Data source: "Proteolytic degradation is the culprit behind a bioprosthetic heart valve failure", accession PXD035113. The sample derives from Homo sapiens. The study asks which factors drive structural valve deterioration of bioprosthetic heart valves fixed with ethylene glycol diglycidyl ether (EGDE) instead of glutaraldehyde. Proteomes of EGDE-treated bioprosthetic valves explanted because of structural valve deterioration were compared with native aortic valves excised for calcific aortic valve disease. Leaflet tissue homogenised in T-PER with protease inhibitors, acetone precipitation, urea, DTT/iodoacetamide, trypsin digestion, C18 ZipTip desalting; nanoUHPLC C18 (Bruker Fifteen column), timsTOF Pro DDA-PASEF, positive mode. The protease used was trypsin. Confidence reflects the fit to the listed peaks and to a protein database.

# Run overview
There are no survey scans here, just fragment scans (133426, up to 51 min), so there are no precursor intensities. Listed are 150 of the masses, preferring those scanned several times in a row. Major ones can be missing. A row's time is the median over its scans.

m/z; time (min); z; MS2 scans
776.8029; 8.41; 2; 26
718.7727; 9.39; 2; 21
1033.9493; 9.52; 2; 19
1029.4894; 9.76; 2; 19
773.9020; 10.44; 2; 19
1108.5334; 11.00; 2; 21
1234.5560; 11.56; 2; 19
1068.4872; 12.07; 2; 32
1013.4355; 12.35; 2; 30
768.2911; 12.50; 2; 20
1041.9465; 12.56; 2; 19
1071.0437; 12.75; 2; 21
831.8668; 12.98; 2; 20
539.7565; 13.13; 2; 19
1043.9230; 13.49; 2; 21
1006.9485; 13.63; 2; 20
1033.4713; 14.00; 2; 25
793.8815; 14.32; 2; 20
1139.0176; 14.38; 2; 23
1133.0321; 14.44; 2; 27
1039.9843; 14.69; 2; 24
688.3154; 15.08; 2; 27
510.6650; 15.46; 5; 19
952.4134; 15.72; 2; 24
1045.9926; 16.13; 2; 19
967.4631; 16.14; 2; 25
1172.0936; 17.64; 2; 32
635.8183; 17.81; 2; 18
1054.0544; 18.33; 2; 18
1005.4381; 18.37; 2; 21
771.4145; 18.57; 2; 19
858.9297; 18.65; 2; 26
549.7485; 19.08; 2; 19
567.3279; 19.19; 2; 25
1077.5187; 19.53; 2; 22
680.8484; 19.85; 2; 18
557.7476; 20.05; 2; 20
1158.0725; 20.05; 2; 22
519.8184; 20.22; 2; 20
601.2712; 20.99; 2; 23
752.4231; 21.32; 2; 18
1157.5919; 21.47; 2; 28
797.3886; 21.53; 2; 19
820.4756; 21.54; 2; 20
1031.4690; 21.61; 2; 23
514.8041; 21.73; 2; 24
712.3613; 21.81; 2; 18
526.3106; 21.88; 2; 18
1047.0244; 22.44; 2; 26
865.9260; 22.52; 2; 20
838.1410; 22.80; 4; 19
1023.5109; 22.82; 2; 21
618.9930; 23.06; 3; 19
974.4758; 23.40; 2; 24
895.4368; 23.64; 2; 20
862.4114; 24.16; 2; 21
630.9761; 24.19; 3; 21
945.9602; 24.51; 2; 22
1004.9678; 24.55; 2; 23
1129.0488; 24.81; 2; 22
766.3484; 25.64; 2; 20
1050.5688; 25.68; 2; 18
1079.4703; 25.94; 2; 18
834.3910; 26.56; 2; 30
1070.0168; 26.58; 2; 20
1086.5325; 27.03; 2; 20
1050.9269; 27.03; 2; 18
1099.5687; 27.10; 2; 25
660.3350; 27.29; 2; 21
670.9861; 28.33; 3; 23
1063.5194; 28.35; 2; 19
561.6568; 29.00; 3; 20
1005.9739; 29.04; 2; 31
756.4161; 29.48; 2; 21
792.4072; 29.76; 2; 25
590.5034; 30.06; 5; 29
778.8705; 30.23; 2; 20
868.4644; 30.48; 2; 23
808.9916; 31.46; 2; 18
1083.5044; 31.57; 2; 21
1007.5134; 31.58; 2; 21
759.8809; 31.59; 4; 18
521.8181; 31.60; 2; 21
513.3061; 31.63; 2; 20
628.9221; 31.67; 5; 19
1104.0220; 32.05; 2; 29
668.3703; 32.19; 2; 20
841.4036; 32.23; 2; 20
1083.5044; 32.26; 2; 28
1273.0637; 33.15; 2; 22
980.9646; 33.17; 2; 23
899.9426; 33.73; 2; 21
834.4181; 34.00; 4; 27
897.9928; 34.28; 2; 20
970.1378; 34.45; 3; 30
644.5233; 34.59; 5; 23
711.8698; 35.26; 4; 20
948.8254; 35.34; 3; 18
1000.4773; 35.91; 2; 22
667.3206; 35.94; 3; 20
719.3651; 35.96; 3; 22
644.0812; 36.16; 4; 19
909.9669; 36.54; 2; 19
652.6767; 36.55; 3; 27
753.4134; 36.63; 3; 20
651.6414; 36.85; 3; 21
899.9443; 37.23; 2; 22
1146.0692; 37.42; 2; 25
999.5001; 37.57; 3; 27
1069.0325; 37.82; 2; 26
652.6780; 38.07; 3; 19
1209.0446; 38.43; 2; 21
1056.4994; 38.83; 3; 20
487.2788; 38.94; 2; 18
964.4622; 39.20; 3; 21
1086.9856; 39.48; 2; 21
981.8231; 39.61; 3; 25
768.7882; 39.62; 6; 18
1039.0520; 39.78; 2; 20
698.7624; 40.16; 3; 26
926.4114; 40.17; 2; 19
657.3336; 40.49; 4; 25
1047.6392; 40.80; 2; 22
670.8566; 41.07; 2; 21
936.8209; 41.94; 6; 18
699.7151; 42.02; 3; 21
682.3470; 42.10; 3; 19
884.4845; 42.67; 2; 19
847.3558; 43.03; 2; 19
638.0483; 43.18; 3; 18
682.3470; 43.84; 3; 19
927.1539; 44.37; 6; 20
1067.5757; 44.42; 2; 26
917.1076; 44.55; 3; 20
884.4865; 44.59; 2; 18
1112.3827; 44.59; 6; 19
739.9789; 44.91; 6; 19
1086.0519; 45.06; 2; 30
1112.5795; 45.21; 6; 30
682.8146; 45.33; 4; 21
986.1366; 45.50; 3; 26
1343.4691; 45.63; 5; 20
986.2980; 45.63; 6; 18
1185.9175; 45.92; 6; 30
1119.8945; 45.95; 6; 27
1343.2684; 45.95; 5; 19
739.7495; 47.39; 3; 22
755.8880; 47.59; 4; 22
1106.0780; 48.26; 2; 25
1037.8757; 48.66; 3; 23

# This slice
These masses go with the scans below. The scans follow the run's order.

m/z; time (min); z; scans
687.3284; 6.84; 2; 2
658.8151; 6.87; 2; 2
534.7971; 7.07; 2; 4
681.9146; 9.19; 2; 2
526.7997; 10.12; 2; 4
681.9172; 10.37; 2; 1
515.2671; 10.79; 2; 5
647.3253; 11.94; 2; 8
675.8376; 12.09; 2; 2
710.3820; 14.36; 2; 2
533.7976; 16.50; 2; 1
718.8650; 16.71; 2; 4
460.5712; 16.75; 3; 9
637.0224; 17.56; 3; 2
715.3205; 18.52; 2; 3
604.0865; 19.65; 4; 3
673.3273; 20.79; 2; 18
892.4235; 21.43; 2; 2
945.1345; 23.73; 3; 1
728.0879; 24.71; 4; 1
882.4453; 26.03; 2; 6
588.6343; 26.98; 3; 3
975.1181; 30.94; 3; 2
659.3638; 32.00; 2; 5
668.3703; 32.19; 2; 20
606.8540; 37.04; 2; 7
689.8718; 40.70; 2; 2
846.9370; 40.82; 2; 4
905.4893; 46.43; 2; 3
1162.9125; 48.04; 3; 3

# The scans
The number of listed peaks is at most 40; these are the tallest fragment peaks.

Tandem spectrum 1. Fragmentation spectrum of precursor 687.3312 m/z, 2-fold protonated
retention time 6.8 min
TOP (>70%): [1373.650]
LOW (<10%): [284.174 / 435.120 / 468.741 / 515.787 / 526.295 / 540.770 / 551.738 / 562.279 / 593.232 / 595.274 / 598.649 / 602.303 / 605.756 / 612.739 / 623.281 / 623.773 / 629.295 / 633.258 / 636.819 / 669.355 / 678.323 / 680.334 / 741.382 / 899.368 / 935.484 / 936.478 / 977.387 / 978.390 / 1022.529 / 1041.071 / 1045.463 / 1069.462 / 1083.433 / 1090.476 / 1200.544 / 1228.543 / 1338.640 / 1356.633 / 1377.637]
Peptide: SYTSH[Carbamidomethyl]TNEIHK
Match probability: 35%
Identified fragments: y2 +HK = 284.174 | y4 +EI = 526.295 | y6 +TN = 741.382 | y7 +H[Carbamidomethyl] = 935.484 | y9++ +TS = 562.279 | b5 = 633.258 | b8 +TNE = 977.387 | b9 +I = 1090.476 | b10-NH3++ = 605.756 | precursor-H2O++ = 678.323

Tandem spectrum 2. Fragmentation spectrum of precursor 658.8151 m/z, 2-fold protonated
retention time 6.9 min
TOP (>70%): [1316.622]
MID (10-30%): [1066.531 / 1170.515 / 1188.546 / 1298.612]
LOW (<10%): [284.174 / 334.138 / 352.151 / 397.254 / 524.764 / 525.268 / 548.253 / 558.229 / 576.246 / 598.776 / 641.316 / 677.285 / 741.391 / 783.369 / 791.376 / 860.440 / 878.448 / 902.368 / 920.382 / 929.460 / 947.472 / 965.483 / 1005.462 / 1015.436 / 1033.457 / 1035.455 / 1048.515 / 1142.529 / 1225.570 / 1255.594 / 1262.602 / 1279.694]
Peptide: SYTSHTNEIHK
Match probability: 99%
Identified fragments: y2 +HK = 284.174 | y3 +I = 397.254 | y6 +TNE = 741.391 | y7 +H = 878.448 | y8 +S = 965.483 | y9 +T = 1066.531 | b3 +SYT = 352.151 | b5 +SH = 576.246 | b6 +T = 677.285 | b8 +NE = 920.382 | b9 +I = 1033.457 | b10 +H = 1170.515 | y7-H2O = 860.440 | y8-H2O = 947.472 | y9-H2O = 1048.515 | y9-H2O++ = 524.764 | b3-H2O = 334.138 | b5-H2O = 558.229 | b8-H2O = 902.368 | b9-H2O = 1015.436 | a9 = 1005.462 | a10 = 1142.529 | precursor = 1316.622

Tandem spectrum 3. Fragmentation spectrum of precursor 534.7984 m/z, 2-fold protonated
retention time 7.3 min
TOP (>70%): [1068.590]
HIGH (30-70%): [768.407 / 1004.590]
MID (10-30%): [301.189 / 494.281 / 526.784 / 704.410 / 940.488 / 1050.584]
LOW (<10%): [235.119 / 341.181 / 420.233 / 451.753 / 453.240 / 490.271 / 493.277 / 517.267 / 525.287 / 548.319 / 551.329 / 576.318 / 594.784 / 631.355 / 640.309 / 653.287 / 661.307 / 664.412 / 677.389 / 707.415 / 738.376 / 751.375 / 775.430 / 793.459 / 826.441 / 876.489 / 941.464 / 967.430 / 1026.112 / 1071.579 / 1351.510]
Peptide: KM[Oxidation]EILHPGK
Match probability: 99%
Identified fragments: y3 +PGK = 301.189 | y5 +LH = 551.329 | y6 +I = 664.412 | y7 +E = 793.459 | y8 +M[Oxidation] = 940.488 | b5 = 631.355 | b6 +H = 768.407 | y4-H2O = 420.233 | y8-CH4SO = 876.489 | b3-CH4SO = 341.181 | b6-CH4SO = 704.410 | b6-NH3 = 751.375 | b8-NH3++ = 453.240 | precursor = 1068.590 | internal EILH = 493.277

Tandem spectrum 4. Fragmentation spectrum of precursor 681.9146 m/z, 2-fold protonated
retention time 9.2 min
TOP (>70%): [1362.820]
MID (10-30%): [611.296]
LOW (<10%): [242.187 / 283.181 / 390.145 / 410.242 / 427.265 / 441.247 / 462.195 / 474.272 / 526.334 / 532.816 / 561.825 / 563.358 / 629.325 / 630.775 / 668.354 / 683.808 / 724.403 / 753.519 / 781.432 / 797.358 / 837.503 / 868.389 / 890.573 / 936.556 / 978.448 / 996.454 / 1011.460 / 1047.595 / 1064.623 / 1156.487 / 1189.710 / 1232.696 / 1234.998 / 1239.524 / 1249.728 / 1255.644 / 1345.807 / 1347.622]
Peptide: LK[Carbamidomethyl]QVLLHQQAK
Match probability: 80%
Could also be: [Carbamidomethyl]-LKQVLLHQQAK (10%)
The site of the modification is ambiguous.
Identified fragments (best match): y4 = 474.272 | y6 +LH = 724.403 | y7 +L = 837.503 | y8 +V = 936.556 | y9 +Q = 1064.623 | y9++ = 532.816 | y10 +K[Carbamidomethyl] = 1249.728 | b3 +LK[Carbamidomethyl]Q = 427.265 | b4 +V = 526.334 | y9-NH3 = 1047.595 | y10-NH3 = 1232.696 | b3-NH3 = 410.242 | precursor = 1362.820

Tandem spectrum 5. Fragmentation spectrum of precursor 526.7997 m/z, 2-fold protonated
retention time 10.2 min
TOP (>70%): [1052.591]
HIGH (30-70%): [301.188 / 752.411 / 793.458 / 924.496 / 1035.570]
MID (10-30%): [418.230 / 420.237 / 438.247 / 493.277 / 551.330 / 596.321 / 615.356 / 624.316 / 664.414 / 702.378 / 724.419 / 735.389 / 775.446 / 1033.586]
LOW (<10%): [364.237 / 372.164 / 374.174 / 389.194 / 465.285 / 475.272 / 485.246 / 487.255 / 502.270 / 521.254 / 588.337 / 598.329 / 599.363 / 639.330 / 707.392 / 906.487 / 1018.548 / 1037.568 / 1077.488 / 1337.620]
Against scan 3, the neutral mass is about 16.00 Da lighter. Shared peaks include scan 3's y3, y5, y6 and y7. Moved by the same mass: scan 3's b5 to 615.356, b6 to 752.411, y8 to 924.496.
Peptide: KMEILHPGK
Match probability: 99%
Identified fragments: y3 +PGK = 301.188 | y4 +H = 438.247 | y5 +L = 551.330 | y6 +I = 664.414 | y7 +E = 793.458 | y8 +M = 924.496 | b4 = 502.270 | b5 +L = 615.356 | b6 +H = 752.411 | b8 +PG = 906.487 | y4-H2O = 420.237 | y7-H2O = 775.446 | b4-NH3 = 485.246 | b5-NH3 = 598.329 | b6-NH3 = 735.389 | a6 = 724.419 | precursor = 1052.591 | internal ILH = 364.237 | internal MEI = 374.174 | internal MEIL = 487.255 | internal EILH = 493.277

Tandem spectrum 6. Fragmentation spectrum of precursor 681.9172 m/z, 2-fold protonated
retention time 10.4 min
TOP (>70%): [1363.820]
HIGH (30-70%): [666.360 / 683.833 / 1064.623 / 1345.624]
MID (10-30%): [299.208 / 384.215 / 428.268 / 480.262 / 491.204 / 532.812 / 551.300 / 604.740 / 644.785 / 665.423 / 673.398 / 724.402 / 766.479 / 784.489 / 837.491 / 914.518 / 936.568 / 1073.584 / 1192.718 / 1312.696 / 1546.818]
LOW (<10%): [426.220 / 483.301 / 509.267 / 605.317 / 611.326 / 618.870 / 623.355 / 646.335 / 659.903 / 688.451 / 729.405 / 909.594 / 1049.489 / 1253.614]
Peptide: [Carbamidomethyl]-LKQVLLHQQAK
Match probability: 65%
Could also be: LK[Carbamidomethyl]QVLLHQQAK (10%)
The site of the modification is ambiguous.
Identified fragments (best match): y5 = 611.326 | y6 +L = 724.402 | y7 +L = 837.491 | y8 +V = 936.568 | y9 +Q = 1064.623 | y9++ = 532.812 | y10 +K = 1192.718 | b2 +[Carbamidomethyl]-LK = 299.208 | precursor-NH3++ = 673.398

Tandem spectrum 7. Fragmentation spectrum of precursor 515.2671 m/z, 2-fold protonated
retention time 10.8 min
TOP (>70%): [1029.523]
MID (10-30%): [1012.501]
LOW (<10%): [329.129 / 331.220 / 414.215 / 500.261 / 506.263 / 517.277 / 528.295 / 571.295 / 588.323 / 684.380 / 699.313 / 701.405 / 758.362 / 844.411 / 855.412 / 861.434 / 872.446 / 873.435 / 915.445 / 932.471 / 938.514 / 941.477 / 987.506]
Peptide: PAC[Carbamidomethyl]IAGERR
Match probability: 99%
Identified fragments: y2 +RR = 331.220 | y4 +GE = 517.277 | y5 +A = 588.323 | y6 +I = 701.405 | y7 +C[Carbamidomethyl] = 861.434 | y8 +A = 932.471 | b3 +PAC[Carbamidomethyl] = 329.129 | b7 = 699.313 | b8 +R = 855.412 | y4-NH3 = 500.261 | y5-NH3 = 571.295 | y6-NH3 = 684.380 | y7-NH3 = 844.411 | y8-NH3 = 915.445 | precursor-H2O++ = 506.263 | precursor = 1029.523

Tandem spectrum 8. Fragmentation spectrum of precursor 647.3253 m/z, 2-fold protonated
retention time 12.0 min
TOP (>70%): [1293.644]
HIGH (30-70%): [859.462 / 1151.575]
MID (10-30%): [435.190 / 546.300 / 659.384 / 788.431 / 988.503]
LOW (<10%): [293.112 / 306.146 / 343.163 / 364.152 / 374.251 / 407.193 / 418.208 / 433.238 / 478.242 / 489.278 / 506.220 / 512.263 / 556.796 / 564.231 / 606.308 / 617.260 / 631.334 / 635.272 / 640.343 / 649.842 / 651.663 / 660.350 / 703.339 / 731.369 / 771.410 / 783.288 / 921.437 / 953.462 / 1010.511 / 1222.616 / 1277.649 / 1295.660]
Peptide: AAYEAELGDARK
Match probability: 99%
Identified fragments: y3 +ARK = 374.251 | y4 +D = 489.278 | y5 +G = 546.300 | y6 +L = 659.384 | y7 +E = 788.431 | y8 +A = 859.462 | y9 +E = 988.503 | y10 +Y = 1151.575 | y11 +A = 1222.616 | b3 +AAY = 306.146 | b4 +E = 435.190 | b5 +A = 506.220 | b6 +E = 635.272 | y7-NH3 = 771.410 | b6-H2O = 617.260 | a4 = 407.193 | precursor = 1293.644 | internal YE = 293.112 | internal AYE = 364.152

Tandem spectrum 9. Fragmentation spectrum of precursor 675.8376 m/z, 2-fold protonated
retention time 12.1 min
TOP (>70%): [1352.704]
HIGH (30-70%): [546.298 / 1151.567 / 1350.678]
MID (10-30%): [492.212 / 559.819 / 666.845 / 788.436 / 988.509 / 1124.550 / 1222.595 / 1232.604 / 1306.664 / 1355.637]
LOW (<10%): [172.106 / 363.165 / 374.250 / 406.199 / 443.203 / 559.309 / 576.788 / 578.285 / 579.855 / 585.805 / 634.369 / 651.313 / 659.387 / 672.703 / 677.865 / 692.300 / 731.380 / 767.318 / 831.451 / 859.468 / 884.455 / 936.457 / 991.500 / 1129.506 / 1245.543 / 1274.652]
Compared with scan 8, the neutral mass is about 57.02 Da heavier. Recurring here: scan 8's y3, y5, y6, y7, y8, y9, y10 and y11. Shifted by that mass: that scan's b3 to 363.165, b4 to 492.212, b6 to 692.300.
Peptide: [Carbamidomethyl]-AAYEAELGDARK
Match probability: 85%
Identified fragments: y3 +ARK = 374.250 | y5 +GD = 546.298 | y6 +L = 659.387 | y7 +E = 788.436 | y8 +A = 859.468 | y9 +E = 988.509 | y10 +Y = 1151.567 | y11 +A = 1222.595 | b3 +[Carbamidomethyl]-AAY = 363.165 | b4 +E = 492.212 | b6 +AE = 692.300 | a2 = 172.106 | precursor = 1350.678

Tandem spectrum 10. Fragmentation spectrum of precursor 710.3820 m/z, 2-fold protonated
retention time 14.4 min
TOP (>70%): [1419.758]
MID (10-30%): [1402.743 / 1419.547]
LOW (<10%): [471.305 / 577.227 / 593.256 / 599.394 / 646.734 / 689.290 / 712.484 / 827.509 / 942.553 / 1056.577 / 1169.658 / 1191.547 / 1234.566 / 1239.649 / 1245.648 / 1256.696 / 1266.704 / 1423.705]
Peptide: YSLNDDLKPAKR
Match probability: 99%
Identified fragments: y4 = 471.305 | y5 +K = 599.394 | y6 +L = 712.484 | y7 +D = 827.509 | y9 +ND = 1056.577 | y10 +L = 1169.658 | y11 +S = 1256.696 | b5 = 593.256 | b11 = 1245.648 | precursor = 1419.758

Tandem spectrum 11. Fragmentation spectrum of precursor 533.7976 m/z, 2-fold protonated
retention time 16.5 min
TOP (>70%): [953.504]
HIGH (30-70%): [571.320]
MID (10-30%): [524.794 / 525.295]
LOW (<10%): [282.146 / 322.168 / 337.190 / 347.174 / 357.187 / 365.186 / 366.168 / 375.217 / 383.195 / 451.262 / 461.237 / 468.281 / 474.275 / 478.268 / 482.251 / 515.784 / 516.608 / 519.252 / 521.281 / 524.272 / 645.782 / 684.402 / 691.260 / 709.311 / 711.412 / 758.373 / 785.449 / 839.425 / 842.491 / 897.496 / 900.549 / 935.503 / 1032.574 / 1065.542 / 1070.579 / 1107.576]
Peptide: LQ[Ammonia-loss]GTLPVEAR
Match probability: 70%
Identified fragments: y4 = 474.275 | y5 +P = 571.320 | y6 +L = 684.402 | y7 +T = 785.449 | y9 +Q[Ammonia-loss]G = 953.504 | b3 +LQ[Ammonia-loss]G = 282.146 | b4 +T = 383.195 | y3-H2O = 357.187 | y9-H2O = 935.503 | b4-H2O = 365.186 | b4-NH3 = 366.168 | b5-H2O = 478.268 | precursor-H2O++ = 524.794 | precursor-NH3++ = 525.295

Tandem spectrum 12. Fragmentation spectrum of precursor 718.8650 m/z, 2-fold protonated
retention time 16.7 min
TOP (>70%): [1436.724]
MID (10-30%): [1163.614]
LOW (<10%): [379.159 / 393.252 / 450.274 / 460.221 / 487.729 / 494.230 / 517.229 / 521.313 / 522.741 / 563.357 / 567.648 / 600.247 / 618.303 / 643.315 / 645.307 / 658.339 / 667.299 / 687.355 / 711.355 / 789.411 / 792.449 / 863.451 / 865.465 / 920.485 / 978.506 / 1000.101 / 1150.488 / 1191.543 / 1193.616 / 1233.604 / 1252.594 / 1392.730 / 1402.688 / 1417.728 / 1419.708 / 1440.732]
Peptide: C[Carbamidomethyl]LKDGAGD[Carbamidomethyl]VAFVK
Match probability: 35%
Identified fragments: y3 +FVK = 393.252 | y5 +VA = 563.357 | y8 +AGD[Carbamidomethyl] = 863.451 | y9 +G = 920.485 | y11 +KD = 1163.614 | b6 = 645.307 | b10++ = 522.741 | b11 +F = 1191.543 | precursor = 1436.724

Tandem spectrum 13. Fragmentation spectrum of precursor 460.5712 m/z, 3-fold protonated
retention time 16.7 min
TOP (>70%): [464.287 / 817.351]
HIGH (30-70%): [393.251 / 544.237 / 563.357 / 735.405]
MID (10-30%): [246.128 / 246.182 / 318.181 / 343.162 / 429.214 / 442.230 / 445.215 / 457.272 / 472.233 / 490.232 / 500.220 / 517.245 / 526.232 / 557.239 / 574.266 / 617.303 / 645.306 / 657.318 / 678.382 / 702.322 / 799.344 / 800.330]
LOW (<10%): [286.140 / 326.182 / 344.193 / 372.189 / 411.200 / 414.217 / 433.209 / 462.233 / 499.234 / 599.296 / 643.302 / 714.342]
Peptide: C[Carbamidomethyl]LKDGAGDVAFVK
Match probability: 99%
Identified fragments: y2 +VK = 246.182 | y3 +F = 393.251 | y4 +A = 464.287 | y5 +V = 563.357 | y6 +D = 678.382 | y7 +G = 735.405 | b4 = 517.245 | b5 +G = 574.266 | b6 +A = 645.306 | b7 +G = 702.322 | b8 +D = 817.351 | b12++ = 617.303 | b4-H2O = 499.234 | b4-NH3 = 500.220 | b5-NH3 = 557.239 | b8-H2O = 799.344 | b8-NH3 = 800.330 | a2 = 246.128 | internal DVA = 286.140 | internal VAF = 318.181 | internal AGDV = 343.162 | internal KDGA = 372.189 | internal DVAF = 433.209

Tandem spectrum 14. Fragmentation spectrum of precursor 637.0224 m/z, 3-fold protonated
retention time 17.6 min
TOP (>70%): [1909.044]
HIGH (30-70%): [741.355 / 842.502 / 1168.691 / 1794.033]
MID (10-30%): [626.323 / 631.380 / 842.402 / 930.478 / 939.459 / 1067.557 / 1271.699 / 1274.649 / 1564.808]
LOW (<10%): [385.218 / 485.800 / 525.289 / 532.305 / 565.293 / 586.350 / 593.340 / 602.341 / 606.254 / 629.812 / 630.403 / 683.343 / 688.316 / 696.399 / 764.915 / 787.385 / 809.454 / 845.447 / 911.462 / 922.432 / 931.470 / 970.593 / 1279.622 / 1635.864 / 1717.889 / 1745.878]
Peptide: DIRPGSDPTKPDATLVVK
Match probability: 90%
Identified fragments: y8 = 842.502 | y9 +K = 970.593 | y9++ = 485.800 | y11 +PT = 1168.691 | y17 = 1794.033 | b3 +DIR = 385.218 | b6 +PGS = 626.323 | b7 +D = 741.355 | b9 +PT = 939.459 | b10 +K = 1067.557 | b12 +PD = 1279.622 | b15 +ATL = 1564.808 | b9-NH3 = 922.432 | b17-NH3 = 1745.878 | a9 = 911.462 | precursor = 1909.044

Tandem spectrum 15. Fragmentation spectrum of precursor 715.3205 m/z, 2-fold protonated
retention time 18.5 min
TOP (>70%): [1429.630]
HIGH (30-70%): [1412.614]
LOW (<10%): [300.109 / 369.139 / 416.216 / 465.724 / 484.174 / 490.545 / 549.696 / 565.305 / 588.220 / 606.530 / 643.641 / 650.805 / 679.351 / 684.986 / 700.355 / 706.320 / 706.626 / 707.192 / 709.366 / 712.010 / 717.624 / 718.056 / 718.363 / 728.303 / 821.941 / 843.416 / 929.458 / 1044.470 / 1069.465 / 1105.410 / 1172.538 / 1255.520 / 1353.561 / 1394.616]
Peptide: QEQDSYGGKFDR
Match probability: 90%
Identified fragments: y4 = 565.305 | y6 +GG = 679.351 | y8 +SY = 929.458 | y9 +D = 1044.470 | y10 +Q = 1172.538 | b5 = 588.220 | b11 = 1255.520 | b3-NH3 = 369.139 | b4-NH3 = 484.174 | precursor-H2O++ = 706.320 | precursor = 1429.630

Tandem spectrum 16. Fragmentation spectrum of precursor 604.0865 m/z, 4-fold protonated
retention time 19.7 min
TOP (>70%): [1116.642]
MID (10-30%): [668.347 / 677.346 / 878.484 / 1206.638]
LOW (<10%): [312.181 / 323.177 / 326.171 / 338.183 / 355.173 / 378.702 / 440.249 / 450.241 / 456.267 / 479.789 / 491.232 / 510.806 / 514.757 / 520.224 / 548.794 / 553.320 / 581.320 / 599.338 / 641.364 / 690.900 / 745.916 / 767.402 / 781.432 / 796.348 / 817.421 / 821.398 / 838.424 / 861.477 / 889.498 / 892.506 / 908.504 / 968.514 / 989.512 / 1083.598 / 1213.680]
Peptide: NLVLHSARPGAPPPQPLDLQHR
Match probability: 90%
Identified fragments: y2 +HR = 312.181 | y4 +LQ = 553.320 | y5 +D = 668.347 | y6 +L = 781.432 | y7 +P = 878.484 | b12 = 1213.680 | y8-NH3 = 989.512 | internal PLD = 326.171 | internal LHS = 338.183

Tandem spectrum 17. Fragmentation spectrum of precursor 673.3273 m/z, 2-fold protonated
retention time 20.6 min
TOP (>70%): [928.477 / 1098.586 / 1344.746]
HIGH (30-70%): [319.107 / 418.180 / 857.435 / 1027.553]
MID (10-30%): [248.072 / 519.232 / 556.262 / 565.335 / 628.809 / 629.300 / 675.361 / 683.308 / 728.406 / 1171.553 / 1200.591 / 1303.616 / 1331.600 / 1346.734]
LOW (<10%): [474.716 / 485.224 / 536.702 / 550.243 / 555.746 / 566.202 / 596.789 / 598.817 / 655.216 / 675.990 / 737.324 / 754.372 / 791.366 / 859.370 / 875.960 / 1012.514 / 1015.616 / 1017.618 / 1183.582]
Peptide: SC[Carbamidomethyl]AVAEYGVYVK
Match probability: 99%
Identified fragments: y5 = 565.335 | y6 +Y = 728.406 | y7 +E = 857.435 | y8 +A = 928.477 | y9 +V = 1027.553 | y10 +A = 1098.586 | b2 +SC[Carbamidomethyl] = 248.072 | b3 +A = 319.107 | b4 +V = 418.180

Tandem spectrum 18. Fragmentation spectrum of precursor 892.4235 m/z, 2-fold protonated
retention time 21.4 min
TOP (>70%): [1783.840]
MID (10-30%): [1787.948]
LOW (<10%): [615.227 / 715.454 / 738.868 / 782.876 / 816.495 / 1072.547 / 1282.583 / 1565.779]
Peptide: [Carbamidomethyl]-YSFC[Carbamidomethyl]TDHTVLVQTR
Match probability: 40%
Identified fragments: y6 = 715.454 | y7 +T = 816.495 | y12++ = 738.868 | b4 = 615.227 | precursor = 1783.840

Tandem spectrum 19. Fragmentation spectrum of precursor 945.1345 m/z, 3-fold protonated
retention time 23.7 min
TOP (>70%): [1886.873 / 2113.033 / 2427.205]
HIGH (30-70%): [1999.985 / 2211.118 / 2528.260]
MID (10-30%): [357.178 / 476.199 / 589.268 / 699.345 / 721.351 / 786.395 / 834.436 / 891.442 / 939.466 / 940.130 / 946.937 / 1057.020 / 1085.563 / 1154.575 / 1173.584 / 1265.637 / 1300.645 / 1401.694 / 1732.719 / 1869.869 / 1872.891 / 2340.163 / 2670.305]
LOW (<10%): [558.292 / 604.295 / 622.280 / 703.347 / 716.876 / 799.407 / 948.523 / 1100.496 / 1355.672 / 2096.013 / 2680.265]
Peptide: YAATSQVLLPSKDVMQGTDEH[Carbamidomethyl]VVC[Carbamidomethyl]K
Match probability: 10%
Could also be: YAATSQVLLPSKDVM[Carbamidomethyl]QGTDEHVVC[Carbamidomethyl]K (10%); YAATSQVLLPSK[Carbamidomethyl]DVMQGTDEHVVC[Carbamidomethyl]K (5%)
The site of the modification is ambiguous.
Identified fragments (best match): y16 = 1886.873 | y17 +L = 1999.985 | y18 +L = 2113.033 | y18++ = 1057.020 | y20 +QV = 2340.163 | y21 +S = 2427.205 | y22 +T = 2528.260 | y24 +AA = 2670.305 | b6 = 622.280 | b7 +V = 721.351 | b8 +L = 834.436 | y16-NH3 = 1869.869 | y18-NH3 = 2096.013 | b7-H2O = 703.347 | precursor-NH3+++ = 939.466

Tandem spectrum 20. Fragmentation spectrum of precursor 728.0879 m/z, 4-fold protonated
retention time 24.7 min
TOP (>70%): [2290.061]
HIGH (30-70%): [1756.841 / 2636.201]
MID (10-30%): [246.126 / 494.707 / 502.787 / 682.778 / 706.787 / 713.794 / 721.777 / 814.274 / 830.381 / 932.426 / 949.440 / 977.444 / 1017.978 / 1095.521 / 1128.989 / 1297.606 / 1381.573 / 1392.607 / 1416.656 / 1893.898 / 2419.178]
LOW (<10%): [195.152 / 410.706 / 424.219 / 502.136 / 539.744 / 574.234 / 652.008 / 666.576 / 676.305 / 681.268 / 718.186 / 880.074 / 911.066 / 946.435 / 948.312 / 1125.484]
Peptide: C[Carbamidomethyl]ISMKPC[Carbamidomethyl]EFPEIQHGHLYYENTR
Match probability: 60%
Identified fragments: y8 = 1095.521 | y14 = 1756.841 | y21 = 2636.201 | b8-H2O++ = 494.707 | a2 = 246.126

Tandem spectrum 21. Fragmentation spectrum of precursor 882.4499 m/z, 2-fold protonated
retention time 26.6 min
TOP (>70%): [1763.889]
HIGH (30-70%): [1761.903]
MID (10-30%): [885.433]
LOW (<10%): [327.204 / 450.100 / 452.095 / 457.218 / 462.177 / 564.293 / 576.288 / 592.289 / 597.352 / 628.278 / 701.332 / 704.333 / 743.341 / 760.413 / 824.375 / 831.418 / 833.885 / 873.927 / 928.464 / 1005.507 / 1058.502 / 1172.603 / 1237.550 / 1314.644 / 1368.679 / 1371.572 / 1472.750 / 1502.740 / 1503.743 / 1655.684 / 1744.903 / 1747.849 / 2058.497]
Peptide: YKNWPESVYFFKR
Match probability: 90%
Identified fragments: y4 = 597.352 | y5 +Y = 760.413 | y9 = 1172.603 | y11 +NW = 1472.750 | b4 = 592.289 | a4 = 564.293 | precursor-NH3++ = 873.927 | precursor = 1763.889

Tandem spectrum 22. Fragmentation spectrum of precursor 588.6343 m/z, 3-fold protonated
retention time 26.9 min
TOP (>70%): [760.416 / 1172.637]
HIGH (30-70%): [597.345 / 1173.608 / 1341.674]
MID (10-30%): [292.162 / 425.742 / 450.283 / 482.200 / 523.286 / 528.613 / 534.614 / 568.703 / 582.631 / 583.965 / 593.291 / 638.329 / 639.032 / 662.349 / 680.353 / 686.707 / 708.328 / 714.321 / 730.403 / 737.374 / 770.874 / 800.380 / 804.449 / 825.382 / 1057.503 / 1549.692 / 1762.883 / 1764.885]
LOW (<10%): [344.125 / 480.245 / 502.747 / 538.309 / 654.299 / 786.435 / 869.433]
Peptide: YKNWPESVYFFKR
Match probability: 90%
Identified fragments: y3 +FKR = 450.283 | y4 +F = 597.345 | y5 +Y = 760.416 | b2 +YK = 292.162 | b8++ = 502.747 | y10-NH3 = 1341.674 | b6-H2O = 800.380 | precursor-H2O+++ = 582.631

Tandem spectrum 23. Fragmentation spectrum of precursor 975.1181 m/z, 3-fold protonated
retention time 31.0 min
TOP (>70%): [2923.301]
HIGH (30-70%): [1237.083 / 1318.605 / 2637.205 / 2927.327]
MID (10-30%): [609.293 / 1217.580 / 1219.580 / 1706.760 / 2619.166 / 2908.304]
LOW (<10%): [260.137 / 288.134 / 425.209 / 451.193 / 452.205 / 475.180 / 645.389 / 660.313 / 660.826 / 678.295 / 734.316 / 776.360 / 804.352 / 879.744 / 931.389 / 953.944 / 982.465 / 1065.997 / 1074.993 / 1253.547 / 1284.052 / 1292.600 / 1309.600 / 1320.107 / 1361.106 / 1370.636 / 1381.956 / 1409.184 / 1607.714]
Peptide: TWYPEVPKC[Carbamidomethyl]EWETPEGC[Carbamidomethyl]EQVLTGK
Match probability: 90%
Identified fragments: y6 = 645.389 | y11 = 1217.580 | y11++ = 609.293 | y12 +T = 1318.605 | y21++ = 1237.083 | b2 +TW = 288.134 | b3 +Y = 451.193 | b6 +PEV = 776.360 | b13 = 1706.760 | b20++ = 1253.547 | b21 +L = 2619.166 | y18-NH3++ = 1065.997 | y22-H2O++ = 1309.600 | a2 = 260.137

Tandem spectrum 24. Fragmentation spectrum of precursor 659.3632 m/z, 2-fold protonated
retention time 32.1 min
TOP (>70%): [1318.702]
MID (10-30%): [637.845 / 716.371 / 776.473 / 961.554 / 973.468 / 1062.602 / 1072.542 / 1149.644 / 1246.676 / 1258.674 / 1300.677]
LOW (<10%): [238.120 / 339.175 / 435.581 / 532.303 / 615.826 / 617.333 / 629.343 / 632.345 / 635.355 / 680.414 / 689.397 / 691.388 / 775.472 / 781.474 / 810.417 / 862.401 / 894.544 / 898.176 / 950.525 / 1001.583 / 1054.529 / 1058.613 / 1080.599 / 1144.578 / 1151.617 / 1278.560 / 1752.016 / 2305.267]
Peptide: APSTWLT[Dehydrated]AYVVK
Match probability: 80%
Identified fragments: y7 = 775.472 | y8 +W = 961.554 | y9 +T = 1062.602 | y10 +S = 1149.644 | y11 +P = 1246.676 | b8 = 810.417 | b9 +Y = 973.468 | b10 +V = 1072.542 | b3-H2O = 238.120 | b10-H2O = 1054.529

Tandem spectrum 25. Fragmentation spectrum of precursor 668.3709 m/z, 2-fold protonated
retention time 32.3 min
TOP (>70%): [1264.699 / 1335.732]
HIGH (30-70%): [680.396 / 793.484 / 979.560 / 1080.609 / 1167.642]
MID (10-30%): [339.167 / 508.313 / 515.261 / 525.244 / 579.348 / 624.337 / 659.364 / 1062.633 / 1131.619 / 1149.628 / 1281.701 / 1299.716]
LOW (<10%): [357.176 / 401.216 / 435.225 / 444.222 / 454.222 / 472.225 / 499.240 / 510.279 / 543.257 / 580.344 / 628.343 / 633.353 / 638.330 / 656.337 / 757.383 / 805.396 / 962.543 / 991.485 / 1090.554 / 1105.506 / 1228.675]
Peptide: APSTWLTAYVVK
Match probability: 99%
Identified fragments: y4 = 508.313 | y5 +A = 579.348 | y6 +T = 680.396 | y7 +L = 793.484 | y8 +W = 979.560 | y9 +T = 1080.609 | y10 +S = 1167.642 | y11 +P = 1264.699 | b4 = 357.176 | b5 +W = 543.257 | b6 +L = 656.337 | b7 +T = 757.383 | b9 +AY = 991.485 | b10 +V = 1090.554 | y8-NH3 = 962.543 | y10-H2O = 1149.628 | y11-NH3++ = 624.337 | b4-H2O = 339.167 | b5-H2O = 525.244 | b6-H2O = 638.330 | a5 = 515.261 | a6 = 628.343 | precursor-H2O++ = 659.364 | precursor = 1335.732 | internal TWL = 401.216 | internal TAYV = 435.225

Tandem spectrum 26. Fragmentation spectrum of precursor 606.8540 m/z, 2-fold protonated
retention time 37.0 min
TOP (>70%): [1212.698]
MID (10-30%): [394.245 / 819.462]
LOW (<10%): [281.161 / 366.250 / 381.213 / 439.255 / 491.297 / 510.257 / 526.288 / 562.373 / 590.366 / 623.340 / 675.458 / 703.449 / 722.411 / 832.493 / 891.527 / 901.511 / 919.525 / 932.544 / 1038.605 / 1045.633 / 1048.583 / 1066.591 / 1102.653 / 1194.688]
Peptide: no peptide assigned

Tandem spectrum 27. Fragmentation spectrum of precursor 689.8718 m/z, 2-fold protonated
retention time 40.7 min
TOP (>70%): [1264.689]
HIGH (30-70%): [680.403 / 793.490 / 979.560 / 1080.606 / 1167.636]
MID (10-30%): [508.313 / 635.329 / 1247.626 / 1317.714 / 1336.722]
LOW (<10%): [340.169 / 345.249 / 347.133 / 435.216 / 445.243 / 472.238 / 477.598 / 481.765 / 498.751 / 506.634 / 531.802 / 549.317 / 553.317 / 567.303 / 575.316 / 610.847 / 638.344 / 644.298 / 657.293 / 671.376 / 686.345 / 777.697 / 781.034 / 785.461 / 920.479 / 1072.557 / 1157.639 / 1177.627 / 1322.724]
Compared with scan 25, this peptide measures about 43.00 Da heavier. Shared peaks include scan 25's y4, y6, y7, y8, y9, y10 and y11.
Peptide: [Carbamyl]-APSTWLTAYVVK
Match probability: 85%
Identified fragments: y3 +VVK = 345.249 | y4 +Y = 508.313 | y6 +TA = 680.403 | y7 +L = 793.490 | y8 +W = 979.560 | y9 +T = 1080.606 | y10 +S = 1167.636 | y11 +P = 1264.689 | y8-NH3++ = 481.765 | y9-H2O++ = 531.802 | y10-H2O++ = 575.316 | internal PSTWLT = 686.345

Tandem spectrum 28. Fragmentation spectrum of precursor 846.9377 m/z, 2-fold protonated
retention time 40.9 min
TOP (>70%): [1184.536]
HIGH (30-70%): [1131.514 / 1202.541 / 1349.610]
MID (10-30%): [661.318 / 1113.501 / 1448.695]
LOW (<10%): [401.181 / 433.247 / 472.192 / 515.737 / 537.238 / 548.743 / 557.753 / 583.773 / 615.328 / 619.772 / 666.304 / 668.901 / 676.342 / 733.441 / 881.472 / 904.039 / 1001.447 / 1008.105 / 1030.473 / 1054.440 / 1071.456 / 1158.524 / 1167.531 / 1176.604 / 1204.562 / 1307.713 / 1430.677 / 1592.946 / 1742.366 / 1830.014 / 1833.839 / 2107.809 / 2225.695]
Peptide: NNNEKDMALTAFVLI
Match probability: 60%
Identified fragments: b9 = 1030.473 | b9++ = 515.737 | b10 +T = 1131.514 | b11 +A = 1202.541 | b12 +F = 1349.610 | b13 +V = 1448.695 | b10-H2O = 1113.501 | b10-NH3++ = 557.753 | b11-H2O = 1184.536 | b12-H2O++ = 666.304 | b13-H2O = 1430.677 | internal LTAF = 433.247

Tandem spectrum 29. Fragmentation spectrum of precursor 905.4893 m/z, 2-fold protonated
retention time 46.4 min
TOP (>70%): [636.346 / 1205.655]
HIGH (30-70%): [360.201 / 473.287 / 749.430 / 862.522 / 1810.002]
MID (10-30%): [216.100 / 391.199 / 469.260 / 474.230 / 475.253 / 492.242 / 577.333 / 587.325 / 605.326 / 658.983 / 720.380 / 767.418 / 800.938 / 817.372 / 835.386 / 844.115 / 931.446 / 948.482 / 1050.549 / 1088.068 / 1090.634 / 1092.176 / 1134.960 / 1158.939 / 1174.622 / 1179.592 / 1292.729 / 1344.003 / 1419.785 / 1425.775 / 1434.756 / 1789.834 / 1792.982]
Peptide: LYNTLDDLLLYINAR
Match probability: 99%
Identified fragments: y3 +NAR = 360.201 | y4 +I = 473.287 | y5 +Y = 636.346 | y6 +L = 749.430 | y7 +L = 862.522 | y9 +DL = 1090.634 | y10 +D = 1205.655 | y12 +TL = 1419.785 | y13++ +N = 767.418 | b3 +LYN = 391.199 | b4 +T = 492.242 | b5 +L = 605.326 | b7 +DD = 835.386 | b8 +L = 948.482 | b10 +LL = 1174.622 | b4-H2O = 474.230 | b5-H2O = 587.325 | b7-H2O = 817.372 | b8-NH3 = 931.446 | a5 = 577.333 | internal NT = 216.100

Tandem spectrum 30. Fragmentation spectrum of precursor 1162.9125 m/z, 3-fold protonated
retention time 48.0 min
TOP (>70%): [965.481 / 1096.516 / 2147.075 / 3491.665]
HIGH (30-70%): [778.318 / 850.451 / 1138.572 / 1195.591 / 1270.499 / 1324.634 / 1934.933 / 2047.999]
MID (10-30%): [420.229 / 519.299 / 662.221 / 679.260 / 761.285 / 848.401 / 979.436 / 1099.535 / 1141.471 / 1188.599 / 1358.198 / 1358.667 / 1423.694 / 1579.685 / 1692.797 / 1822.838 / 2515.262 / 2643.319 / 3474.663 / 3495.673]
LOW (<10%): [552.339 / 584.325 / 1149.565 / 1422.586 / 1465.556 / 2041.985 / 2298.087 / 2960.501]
Peptide: QC[Carbamidomethyl]DQFVAEYEP[Oxidation]VLIEILVEVMDPSFVC[Carbamidomethyl]LK
Match probability: 90%
Identified fragments: y3 +C[Carbamidomethyl]LK = 420.229 | y4 +V = 519.299 | y7 +PSF = 850.451 | y8 +D = 965.481 | y9 +M = 1096.516 | y10 +V = 1195.591 | y11 +E = 1324.634 | y12 +V = 1423.694 | b5 = 679.260 | b6 +V = 778.318 | b9 +AEY = 1141.471 | b10 +E = 1270.499 | b5-NH3 = 662.221 | b6-NH3 = 761.285

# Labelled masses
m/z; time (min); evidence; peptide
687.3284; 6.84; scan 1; SYTSH[Carbamidomethyl]TNEIHK (only a guess)
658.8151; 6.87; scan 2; SYTSHTNEIHK
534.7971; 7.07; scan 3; KM[Oxidation]EILHPGK
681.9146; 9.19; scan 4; LK[Carbamidomethyl]QVLLHQQAK (site uncertain)
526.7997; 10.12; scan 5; KMEILHPGK
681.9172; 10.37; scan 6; [Carbamidomethyl]-LKQVLLHQQAK (uncertain)
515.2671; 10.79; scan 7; PAC[Carbamidomethyl]IAGERR
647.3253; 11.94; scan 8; AAYEAELGDARK
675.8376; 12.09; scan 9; [Carbamidomethyl]-AAYEAELGDARK
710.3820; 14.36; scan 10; YSLNDDLKPAKR
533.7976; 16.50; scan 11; LQ[Ammonia-loss]GTLPVEAR (uncertain)
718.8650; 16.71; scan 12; C[Carbamidomethyl]LKDGAGD[Carbamidomethyl]VAFVK (only a guess)
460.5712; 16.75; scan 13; C[Carbamidomethyl]LKDGAGDVAFVK
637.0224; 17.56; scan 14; DIRPGSDPTKPDATLVVK
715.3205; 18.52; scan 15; QEQDSYGGKFDR
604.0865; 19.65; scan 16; NLVLHSARPGAPPPQPLDLQHR
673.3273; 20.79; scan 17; SC[Carbamidomethyl]AVAEYGVYVK
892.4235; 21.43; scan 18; [Carbamidomethyl]-YSFC[Carbamidomethyl]TDHTVLVQTR (only a guess)
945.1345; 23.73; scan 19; YAATSQVLLPSKDVMQGTDEH[Carbamidomethyl]VVC[Carbamidomethyl]K (only a guess)
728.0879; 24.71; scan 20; C[Carbamidomethyl]ISMKPC[Carbamidomethyl]EFPEIQHGHLYYENTR (uncertain)
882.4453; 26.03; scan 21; YKNWPESVYFFKR
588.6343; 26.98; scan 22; YKNWPESVYFFKR
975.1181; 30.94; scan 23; TWYPEVPKC[Carbamidomethyl]EWETPEGC[Carbamidomethyl]EQVLTGK
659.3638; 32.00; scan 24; APSTWLT[Dehydrated]AYVVK (uncertain)
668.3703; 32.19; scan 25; APSTWLTAYVVK
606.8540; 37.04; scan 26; unknown
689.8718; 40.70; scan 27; [Carbamyl]-APSTWLTAYVVK
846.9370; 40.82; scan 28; NNNEKDMALTAFVLI (uncertain)
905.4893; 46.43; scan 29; LYNTLDDLLLYINAR
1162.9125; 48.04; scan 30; QC[Carbamidomethyl]DQFVAEYEP[Oxidation]VLIEILVEVMDPSFVC[Carbamidomethyl]LK